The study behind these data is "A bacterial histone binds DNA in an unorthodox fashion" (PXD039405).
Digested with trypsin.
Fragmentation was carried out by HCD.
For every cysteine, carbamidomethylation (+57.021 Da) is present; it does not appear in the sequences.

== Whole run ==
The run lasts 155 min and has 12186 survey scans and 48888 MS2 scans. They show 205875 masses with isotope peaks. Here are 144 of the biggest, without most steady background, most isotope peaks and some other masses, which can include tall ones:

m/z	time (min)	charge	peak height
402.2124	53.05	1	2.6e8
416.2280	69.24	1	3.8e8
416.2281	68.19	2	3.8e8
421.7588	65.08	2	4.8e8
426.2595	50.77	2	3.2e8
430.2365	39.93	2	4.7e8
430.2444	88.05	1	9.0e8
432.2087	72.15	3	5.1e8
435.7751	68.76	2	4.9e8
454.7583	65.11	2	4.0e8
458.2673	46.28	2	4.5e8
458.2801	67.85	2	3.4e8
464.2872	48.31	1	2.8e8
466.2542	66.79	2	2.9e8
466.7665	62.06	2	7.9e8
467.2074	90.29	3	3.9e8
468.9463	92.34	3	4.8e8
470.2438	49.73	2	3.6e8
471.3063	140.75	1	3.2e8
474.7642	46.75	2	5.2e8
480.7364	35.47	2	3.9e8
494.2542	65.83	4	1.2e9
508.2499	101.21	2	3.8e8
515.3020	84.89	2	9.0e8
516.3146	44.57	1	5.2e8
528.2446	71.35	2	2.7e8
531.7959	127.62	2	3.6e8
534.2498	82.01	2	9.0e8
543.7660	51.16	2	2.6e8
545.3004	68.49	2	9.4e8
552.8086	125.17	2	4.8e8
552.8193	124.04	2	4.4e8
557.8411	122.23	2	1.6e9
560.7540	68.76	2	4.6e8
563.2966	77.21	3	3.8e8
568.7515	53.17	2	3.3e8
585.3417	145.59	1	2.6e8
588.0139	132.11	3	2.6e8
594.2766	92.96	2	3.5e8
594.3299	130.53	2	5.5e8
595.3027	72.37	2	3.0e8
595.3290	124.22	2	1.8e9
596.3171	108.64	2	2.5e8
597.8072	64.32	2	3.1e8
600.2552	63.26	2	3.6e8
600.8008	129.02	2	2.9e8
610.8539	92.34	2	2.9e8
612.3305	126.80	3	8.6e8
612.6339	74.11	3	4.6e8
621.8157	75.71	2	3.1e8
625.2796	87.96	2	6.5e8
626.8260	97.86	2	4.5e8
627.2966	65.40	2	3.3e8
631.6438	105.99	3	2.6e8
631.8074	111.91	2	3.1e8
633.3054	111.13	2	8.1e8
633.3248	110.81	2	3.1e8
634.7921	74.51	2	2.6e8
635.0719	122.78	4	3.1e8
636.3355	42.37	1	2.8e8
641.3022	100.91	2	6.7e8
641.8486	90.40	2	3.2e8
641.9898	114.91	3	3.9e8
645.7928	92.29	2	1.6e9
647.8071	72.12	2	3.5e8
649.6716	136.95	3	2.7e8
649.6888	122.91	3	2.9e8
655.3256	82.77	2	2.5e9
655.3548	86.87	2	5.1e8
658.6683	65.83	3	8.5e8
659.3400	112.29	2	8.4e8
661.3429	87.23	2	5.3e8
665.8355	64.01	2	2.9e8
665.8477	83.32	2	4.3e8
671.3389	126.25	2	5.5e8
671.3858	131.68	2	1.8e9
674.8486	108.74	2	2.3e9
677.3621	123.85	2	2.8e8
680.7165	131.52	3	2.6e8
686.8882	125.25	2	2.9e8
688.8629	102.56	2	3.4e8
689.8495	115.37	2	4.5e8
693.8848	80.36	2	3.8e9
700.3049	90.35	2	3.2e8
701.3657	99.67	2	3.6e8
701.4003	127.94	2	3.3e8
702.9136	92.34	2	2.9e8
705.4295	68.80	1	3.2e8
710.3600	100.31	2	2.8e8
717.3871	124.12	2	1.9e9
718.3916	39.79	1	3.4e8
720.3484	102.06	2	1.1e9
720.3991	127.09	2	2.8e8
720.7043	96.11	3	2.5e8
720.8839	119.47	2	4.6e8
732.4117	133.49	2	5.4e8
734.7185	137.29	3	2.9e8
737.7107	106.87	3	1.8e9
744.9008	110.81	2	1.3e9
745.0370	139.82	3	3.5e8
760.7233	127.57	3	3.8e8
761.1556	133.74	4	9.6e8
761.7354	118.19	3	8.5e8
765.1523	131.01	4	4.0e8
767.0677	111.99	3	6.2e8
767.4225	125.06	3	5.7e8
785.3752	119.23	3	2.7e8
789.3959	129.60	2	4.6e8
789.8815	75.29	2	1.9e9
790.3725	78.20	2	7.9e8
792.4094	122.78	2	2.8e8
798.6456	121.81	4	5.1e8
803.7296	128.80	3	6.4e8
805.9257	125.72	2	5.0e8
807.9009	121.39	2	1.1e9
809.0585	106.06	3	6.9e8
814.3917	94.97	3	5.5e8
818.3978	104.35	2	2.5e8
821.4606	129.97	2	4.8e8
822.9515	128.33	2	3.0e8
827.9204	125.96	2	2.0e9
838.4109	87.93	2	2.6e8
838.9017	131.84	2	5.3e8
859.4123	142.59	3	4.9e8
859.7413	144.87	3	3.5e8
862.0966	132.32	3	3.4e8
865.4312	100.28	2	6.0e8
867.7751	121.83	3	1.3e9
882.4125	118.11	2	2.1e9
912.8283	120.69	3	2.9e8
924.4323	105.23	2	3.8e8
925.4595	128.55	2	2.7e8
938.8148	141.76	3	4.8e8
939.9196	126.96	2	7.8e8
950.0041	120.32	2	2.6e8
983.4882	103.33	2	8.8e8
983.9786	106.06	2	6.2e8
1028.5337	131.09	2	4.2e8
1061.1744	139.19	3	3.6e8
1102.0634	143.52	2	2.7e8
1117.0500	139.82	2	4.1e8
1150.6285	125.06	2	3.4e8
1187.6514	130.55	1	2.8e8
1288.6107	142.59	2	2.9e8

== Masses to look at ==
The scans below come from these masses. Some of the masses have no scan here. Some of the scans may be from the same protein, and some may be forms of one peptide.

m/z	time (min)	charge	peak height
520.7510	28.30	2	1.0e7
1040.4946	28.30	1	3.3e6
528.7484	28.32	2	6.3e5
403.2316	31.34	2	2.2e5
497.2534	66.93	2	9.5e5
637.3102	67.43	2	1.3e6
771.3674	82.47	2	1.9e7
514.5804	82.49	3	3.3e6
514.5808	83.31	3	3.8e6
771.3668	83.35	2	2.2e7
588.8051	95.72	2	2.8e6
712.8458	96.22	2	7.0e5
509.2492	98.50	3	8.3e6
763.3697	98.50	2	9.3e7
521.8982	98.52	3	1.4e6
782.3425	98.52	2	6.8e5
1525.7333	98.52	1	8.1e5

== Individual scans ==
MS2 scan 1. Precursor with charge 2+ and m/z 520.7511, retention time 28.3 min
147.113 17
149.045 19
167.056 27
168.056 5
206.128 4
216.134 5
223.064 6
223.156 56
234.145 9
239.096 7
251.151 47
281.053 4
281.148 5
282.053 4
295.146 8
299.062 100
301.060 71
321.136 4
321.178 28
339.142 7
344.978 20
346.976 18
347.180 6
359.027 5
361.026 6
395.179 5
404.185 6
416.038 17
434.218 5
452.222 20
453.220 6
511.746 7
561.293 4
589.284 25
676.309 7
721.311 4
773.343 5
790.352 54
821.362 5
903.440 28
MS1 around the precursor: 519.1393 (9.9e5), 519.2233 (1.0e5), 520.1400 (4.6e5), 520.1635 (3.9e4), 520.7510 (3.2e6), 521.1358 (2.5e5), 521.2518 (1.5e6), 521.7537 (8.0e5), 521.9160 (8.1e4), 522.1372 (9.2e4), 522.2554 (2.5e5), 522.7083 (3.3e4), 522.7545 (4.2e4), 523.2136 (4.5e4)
Matched peaks:
147.113 y1 +K
234.145 y2 +S
321.178 y3 +S
676.309 y6 +SHM
790.352 y7 +N
903.440 y8 +L
251.151 b2 +HL
452.222 b4 +NS
589.284 b5 +H
295.146 b5²⁺
404.185 b7²⁺ +MS
216.134 y2-H2O
347.180 b3-H2O
434.218 b4-H2O
395.179 b7-H2O²⁺
223.156 a2
561.293 a5
511.746 precursor-H2O²⁺
339.142 internal NSH
Hits:
1) HLNSHMSSK (confidence 99%)
From: Large ribosomal subunit protein bL35 (rpmI, Q6MMK4)

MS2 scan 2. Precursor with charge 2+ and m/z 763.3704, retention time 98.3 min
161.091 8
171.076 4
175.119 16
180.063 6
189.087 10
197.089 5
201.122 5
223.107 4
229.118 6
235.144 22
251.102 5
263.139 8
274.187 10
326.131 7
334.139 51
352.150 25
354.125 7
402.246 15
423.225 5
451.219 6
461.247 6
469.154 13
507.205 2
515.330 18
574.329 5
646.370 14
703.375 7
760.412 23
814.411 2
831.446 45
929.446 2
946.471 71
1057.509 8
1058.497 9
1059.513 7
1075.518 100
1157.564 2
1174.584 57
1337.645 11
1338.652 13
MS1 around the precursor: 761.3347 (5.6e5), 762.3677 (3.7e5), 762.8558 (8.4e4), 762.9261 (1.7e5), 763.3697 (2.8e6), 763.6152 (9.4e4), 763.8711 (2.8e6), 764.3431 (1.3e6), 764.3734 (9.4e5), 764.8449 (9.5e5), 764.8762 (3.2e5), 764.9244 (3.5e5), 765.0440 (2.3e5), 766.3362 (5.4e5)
Matched peaks:
175.119 y1 +R
274.187 y2 +V
402.246 y3 +Q
515.330 y4 +L
646.370 y5 +M
760.412 y6 +N
831.446 y7 +A
946.471 y8 +D
1075.518 y9 +E
1174.584 y10 +V
1337.645 y11 +Y
189.087 b2 +TS
352.150 b3 +Y
451.219 b4 +V
929.446 y8-NH3
1057.509 y9-H2O
1058.497 y9-NH3
1157.564 y10-NH3
171.076 b2-H2O
334.139 b3-H2O
161.091 a2
423.225 a4
201.122 internal VE-CO
223.107 internal SY-CO
229.118 internal VE
235.144 internal YV-CO
251.102 internal SY
263.139 internal YV
507.205 internal YVED
1338.652 y11 iso1
Hits:
1) TSYVEDANMLQVR (confidence 99%)
From: Large ribosomal subunit protein bL35 (rpmI, Q6MMK4)

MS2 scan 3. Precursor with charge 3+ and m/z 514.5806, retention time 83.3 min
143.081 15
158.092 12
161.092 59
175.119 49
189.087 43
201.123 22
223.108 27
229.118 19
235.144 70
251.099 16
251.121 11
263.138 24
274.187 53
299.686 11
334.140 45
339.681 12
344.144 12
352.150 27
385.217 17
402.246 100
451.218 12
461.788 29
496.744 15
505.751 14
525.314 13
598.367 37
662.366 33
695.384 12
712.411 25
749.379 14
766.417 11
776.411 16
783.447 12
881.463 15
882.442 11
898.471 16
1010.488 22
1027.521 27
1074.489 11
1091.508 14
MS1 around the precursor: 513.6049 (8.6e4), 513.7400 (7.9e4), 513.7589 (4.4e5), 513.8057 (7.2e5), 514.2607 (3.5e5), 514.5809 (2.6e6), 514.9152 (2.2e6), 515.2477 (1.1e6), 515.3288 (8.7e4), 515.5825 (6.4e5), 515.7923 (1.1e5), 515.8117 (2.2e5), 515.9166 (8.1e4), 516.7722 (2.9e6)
Relative to scan 2, the neutral mass is about 15.99 Da heavier. Recurring here: scan 2's b2, b3, b4, y1, y2 and y3. Moved by the same mass: scan 2's y5 to 662.366, y6 to 776.411, y9 to 1091.508.
Matched peaks:
175.119 y1 +R
274.187 y2 +V
402.246 y3 +Q
662.366 y5 +M(+15.99)L
776.411 y6 +N
1091.508 y9 +EDA
189.087 b2 +TS
352.150 b3 +Y
451.218 b4 +V
158.092 y1-NH3
385.217 y3-NH3
598.367 y5-CH4SO
712.411 y6-CH4SO
783.447 y7-CH4SO
898.471 y8-CH4SO
1027.521 y9-CH4SO
1074.489 y9-NH3
334.140 b3-H2O
161.092 a2
201.123 internal VE-CO
229.118 internal VE
235.144 internal YV-CO
263.138 internal YV
344.144 internal VED
Hits:
1) TSYVEDANM(+15.99)LQVR (confidence 99%)
From: Large ribosomal subunit protein bL35 (rpmI, Q6MMK4)

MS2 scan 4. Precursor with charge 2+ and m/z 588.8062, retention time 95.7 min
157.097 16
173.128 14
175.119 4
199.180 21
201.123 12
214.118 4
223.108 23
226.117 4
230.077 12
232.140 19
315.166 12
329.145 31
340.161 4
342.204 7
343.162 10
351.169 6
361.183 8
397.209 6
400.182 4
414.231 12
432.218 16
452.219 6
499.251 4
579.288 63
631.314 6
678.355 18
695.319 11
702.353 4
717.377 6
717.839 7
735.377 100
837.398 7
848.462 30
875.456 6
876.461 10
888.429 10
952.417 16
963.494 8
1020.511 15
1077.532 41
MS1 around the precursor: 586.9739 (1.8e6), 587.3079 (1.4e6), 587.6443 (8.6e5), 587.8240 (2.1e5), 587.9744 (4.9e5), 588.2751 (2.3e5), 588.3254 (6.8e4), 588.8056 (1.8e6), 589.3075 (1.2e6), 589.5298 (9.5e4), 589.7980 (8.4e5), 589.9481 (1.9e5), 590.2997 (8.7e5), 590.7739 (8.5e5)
Matched peaks:
175.119 y1 +R
232.140 y2 +G
361.183 y3 +E
432.218 y4 +A
579.288 y5 +F
678.355 y6 +V
735.377 y7 +G
848.462 y8 +L
963.494 y9 +D
1020.511 y10 +G
1077.532 y11 +G
157.097 b2 +VG
214.118 b3 +G
329.145 b4 +D
499.251 b6 +LG
230.077 internal GGD
343.162 internal GGDL
Hits:
1) VGGDLGVFAEGR (confidence 99%)
From: peptidylprolyl isomerase (prsA, Q6MR41)

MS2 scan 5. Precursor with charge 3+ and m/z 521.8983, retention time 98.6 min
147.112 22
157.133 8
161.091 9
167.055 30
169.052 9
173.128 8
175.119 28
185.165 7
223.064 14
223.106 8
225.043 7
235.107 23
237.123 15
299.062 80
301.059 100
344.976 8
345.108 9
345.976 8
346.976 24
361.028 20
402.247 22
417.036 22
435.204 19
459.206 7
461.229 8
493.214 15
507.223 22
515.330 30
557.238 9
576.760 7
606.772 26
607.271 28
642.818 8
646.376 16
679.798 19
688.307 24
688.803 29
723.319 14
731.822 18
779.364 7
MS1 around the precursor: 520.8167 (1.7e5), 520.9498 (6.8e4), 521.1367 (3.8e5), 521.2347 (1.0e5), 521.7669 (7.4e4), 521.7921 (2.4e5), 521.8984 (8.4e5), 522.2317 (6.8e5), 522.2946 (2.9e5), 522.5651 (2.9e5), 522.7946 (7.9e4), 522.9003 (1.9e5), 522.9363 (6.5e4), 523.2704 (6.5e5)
Relative to scan 2, this peptide measures about 37.95 Da heavier. The peaks in common include that scan's y1, y3, y4 and y5.
Matched peaks:
175.119 y1 +R
402.247 y3 +QV
515.330 y4 +L
646.376 y5 +M
557.238 y9²⁺
606.772 y10²⁺ +V
688.307 y11²⁺ +Y
459.206 y11³⁺
731.822 y12²⁺ +S
679.798 y11-NH3²⁺
723.319 y12-NH3²⁺
161.091 a2
607.271 y10²⁺ iso1
688.803 y11²⁺ iso1
Hits:
1) TSYVEDANMLQVR plus a calcium ion in place of two protons (+37.947 Da), site not determined (confidence 90%)
From: Large ribosomal subunit protein bL35 (rpmI, Q6MMK4)

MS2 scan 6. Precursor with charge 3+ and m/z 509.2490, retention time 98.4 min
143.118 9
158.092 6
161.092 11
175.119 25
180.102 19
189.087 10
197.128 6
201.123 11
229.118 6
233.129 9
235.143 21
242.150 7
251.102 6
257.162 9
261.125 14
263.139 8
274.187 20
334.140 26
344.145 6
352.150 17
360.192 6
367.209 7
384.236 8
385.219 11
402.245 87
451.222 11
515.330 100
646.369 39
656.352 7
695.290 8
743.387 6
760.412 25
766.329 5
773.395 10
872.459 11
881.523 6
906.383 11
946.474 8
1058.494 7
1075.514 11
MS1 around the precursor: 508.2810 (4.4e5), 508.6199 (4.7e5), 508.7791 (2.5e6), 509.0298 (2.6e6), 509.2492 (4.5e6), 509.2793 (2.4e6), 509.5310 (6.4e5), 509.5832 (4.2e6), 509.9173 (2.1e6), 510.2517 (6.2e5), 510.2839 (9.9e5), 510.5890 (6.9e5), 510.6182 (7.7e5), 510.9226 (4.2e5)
The same neutral mass as scan 2, in a different charge state and at about the same time. Shared peaks include that scan's y1, y2, y3, y4, y5, y6, y8 and y9.
Matched peaks:
175.119 y1 +R
274.187 y2 +V
402.245 y3 +Q
515.330 y4 +L
646.369 y5 +M
760.412 y6 +N
946.474 y8 +DA
1075.514 y9 +E
189.087 b2 +TS
352.150 b3 +Y
451.222 b4 +V
695.290 b6 +ED
766.329 b7 +A
158.092 y1-NH3
257.162 y2-NH3
384.236 y3-H2O
385.219 y3-NH3
743.387 y6-NH3
1058.494 y9-NH3
334.140 b3-H2O
161.092 a2
201.123 internal VE-CO
229.118 internal VE
235.143 internal YV-CO
242.150 internal LQ
251.102 internal SY
263.139 internal YV
344.145 internal VED
Hits:
1) TSYVEDANMLQVR (confidence 99%)
From: Large ribosomal subunit protein bL35 (rpmI, Q6MMK4)

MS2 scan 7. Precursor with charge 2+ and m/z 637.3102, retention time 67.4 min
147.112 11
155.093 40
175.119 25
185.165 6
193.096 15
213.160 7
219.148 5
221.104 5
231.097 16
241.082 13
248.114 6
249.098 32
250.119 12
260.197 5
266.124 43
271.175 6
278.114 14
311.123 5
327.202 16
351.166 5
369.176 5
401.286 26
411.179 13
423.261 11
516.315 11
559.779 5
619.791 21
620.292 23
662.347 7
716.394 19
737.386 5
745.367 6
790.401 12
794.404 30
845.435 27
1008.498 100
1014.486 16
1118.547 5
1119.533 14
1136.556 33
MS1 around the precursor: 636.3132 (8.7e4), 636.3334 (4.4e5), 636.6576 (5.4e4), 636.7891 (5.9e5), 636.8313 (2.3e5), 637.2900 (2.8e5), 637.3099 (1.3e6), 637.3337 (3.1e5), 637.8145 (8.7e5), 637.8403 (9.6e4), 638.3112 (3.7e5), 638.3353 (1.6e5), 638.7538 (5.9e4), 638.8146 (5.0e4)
Matched peaks:
175.119 y1 +R
401.286 y3 +IL
516.315 y4 +D
716.394 y6 +AE
845.435 y7 +E
1008.498 y8 +Y
1136.556 y9 +Q
266.124 b2 +HQ
271.175 y2-NH3
1118.547 y9-H2O
1119.533 y9-NH3
559.779 y9-H2O²⁺
248.114 b2-H2O
249.098 b2-NH3
411.179 b3-H2O
Hits:
1) HQYEAEDILR (confidence 99%)
From: peptidylprolyl isomerase (prsA, Q6MR41)
Probable co-eluting peptide: EEGYGNEAYLK, charge 2, m/z 636.79; its peaks: y1 147.112, y2 260.197, y3 423.261, y6 737.386, y7 794.404, y9 1014.486

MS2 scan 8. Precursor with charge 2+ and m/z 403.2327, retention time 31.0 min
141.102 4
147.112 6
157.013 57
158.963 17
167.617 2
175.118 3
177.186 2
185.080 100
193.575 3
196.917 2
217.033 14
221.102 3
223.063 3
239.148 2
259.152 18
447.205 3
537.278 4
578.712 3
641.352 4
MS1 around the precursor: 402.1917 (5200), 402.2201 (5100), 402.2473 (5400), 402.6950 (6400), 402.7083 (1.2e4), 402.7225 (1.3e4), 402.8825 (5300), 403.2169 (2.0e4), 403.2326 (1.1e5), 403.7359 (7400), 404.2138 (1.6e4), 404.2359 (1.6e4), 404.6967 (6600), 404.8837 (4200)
Matched peaks: none
Hits: unknown

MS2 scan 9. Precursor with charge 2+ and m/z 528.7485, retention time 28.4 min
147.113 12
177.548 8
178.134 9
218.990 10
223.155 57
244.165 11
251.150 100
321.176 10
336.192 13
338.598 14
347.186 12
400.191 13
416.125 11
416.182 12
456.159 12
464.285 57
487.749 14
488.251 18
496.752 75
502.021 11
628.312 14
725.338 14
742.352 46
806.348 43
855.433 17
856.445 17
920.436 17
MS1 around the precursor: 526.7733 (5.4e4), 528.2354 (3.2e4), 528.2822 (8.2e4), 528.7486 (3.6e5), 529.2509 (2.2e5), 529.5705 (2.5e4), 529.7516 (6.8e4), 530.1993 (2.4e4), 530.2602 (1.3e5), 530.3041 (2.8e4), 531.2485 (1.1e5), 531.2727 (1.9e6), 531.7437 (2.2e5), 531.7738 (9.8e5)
Compared with scan 1, this peptide measures about 15.99 Da heavier. Shared peaks include that scan's b2, y1 and y3. Moved by the same mass: scan 1's y7 to 806.348.
Matched peaks:
147.113 y1 +K
321.176 y3 +SS
806.348 y7
251.150 b2 +HL
742.352 y7-CH4SO
855.433 y8-CH4SO
347.186 b3-H2O
223.155 a2
496.752 precursor-CH4SO²⁺
Hits:
1) HLNSHM(+15.99)SSK (confidence 90%)
From: Large ribosomal subunit protein bL35 (rpmI, Q6MMK4)

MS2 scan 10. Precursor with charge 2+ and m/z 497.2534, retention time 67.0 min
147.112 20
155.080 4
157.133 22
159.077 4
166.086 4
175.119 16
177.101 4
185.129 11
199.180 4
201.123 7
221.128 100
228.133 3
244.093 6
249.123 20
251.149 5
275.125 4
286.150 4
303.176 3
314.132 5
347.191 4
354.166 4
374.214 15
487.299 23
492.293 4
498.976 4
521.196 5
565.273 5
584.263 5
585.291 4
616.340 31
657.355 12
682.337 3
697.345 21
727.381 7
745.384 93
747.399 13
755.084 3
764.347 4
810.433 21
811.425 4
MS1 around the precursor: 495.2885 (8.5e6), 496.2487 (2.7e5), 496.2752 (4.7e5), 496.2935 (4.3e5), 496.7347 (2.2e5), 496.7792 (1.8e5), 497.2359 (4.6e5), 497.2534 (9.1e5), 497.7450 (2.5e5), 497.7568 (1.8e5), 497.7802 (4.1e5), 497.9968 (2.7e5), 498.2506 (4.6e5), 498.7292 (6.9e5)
Matched peaks:
175.119 y1 +R
303.176 y2 +Q
374.214 y3 +A
487.299 y4 +L
616.340 y5 +E
745.384 y6 +E
249.123 b2 +TF
286.150 y2-NH3
221.128 a2
157.133 internal LA-CO
185.129 internal LA
Hits:
1) TFEELAQR (confidence 99%)
From: peptidylprolyl isomerase (prsA, Q6MR41)

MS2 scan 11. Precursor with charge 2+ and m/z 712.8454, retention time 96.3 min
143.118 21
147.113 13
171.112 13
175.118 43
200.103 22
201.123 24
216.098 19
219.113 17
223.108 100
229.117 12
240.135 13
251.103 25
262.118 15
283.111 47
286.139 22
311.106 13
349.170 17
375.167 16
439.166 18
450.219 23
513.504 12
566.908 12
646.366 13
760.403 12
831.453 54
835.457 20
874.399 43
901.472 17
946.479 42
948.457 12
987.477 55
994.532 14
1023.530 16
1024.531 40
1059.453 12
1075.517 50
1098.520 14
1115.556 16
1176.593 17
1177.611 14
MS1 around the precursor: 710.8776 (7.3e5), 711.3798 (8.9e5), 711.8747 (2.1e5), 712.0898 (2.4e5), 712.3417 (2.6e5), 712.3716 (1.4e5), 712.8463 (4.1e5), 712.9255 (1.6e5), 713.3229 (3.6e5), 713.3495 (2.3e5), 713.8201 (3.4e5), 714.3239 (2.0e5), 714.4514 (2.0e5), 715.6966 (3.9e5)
Relative to scan 6, this peptide measures about 101.05 Da lighter. Shared peaks include scan 6's y1, y5, y6, y8 and y9. Shifted by that mass: scan 6's b3 to 251.103 (b2 here).
Matched peaks:
175.118 y1 +R
646.366 y5
760.403 y6 +N
831.453 y7 +A
946.479 y8 +D
1075.517 y9 +E
251.103 b2 +SY
223.108 a2
Hits:
1) SYVEDANMLQVR (confidence 99%)
From: Large ribosomal subunit protein bL35 (rpmI, Q6MMK4)

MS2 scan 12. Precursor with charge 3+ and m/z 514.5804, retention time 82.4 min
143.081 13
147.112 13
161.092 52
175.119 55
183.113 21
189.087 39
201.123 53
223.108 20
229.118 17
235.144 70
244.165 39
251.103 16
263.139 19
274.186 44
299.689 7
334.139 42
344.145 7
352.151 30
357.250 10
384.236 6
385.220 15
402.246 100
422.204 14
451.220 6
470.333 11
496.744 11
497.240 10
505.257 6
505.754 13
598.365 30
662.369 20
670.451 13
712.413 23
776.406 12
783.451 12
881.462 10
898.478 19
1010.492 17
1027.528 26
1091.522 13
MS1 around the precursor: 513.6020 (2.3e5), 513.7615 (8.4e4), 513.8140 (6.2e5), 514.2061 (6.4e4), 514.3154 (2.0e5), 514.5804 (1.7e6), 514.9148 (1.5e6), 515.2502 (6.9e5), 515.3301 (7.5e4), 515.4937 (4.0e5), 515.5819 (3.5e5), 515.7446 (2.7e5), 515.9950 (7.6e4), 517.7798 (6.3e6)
Same precursor as scan 3. Shared peaks include that scan's b3, b4, y1, y2, y3, y5, y6 and y9.
Matched peaks:
175.119 y1 +R
274.186 y2 +V
402.246 y3 +Q
662.369 y5 +M(+15.99)L
776.406 y6 +N
1091.522 y9 +EDA
189.087 b2 +TS
352.151 b3 +Y
451.220 b4 +V
384.236 y3-H2O
385.220 y3-NH3
598.365 y5-CH4SO
712.413 y6-CH4SO
783.451 y7-CH4SO
898.478 y8-CH4SO
334.139 b3-H2O
161.092 a2
201.123 internal VE-CO
223.108 internal SY-CO
229.118 internal VE
235.144 internal YV-CO
251.103 internal SY
263.139 internal YV
344.145 internal VED
Hits:
1) TSYVEDANM(+15.99)LQVR (confidence 99%)
From: Large ribosomal subunit protein bL35 (rpmI, Q6MMK4)

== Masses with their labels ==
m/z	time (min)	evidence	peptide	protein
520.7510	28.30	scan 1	HLNSHMSSK	rpmI
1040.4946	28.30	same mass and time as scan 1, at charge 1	HLNSHMSSK	rpmI
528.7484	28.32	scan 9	HLNSHM(+15.99)SSK	rpmI
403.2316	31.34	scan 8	not assigned	-
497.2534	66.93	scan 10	TFEELAQR	prsA
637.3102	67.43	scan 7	HQYEAEDILR	prsA
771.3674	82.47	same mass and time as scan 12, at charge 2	TSYVEDANM(+15.99)LQVR	rpmI
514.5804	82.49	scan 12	TSYVEDANM(+15.99)LQVR	rpmI
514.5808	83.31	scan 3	TSYVEDANM(+15.99)LQVR	rpmI
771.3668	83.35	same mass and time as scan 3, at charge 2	TSYVEDANM(+15.99)LQVR	rpmI
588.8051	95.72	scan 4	VGGDLGVFAEGR	prsA
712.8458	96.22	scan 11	SYVEDANMLQVR	rpmI
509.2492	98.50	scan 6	TSYVEDANMLQVR	rpmI
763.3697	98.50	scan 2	TSYVEDANMLQVR	rpmI
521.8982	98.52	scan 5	TSYVEDANMLQVR with a calcium ion in place of two protons (+37.947 Da); the site is not settled	rpmI
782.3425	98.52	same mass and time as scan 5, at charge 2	TSYVEDANMLQVR with a calcium ion in place of two protons (+37.947 Da) (unlocalised)	rpmI
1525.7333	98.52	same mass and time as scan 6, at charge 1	TSYVEDANMLQVR	rpmI

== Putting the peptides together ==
- Scans 1, 2, 3, 5, 6, 9, 11 and 12: 3 peptides of Large ribosomal subunit protein bL35 (rpmI, Q6MMK4). These scans cover residues 30-38 and 46-58 of its 63 residues.
- Scans 4, 7 and 10: 3 peptides of peptidylprolyl isomerase (prsA, Q6MR41). These scans cover residues 12-21, 28-35 and 44-55 of its 90 residues.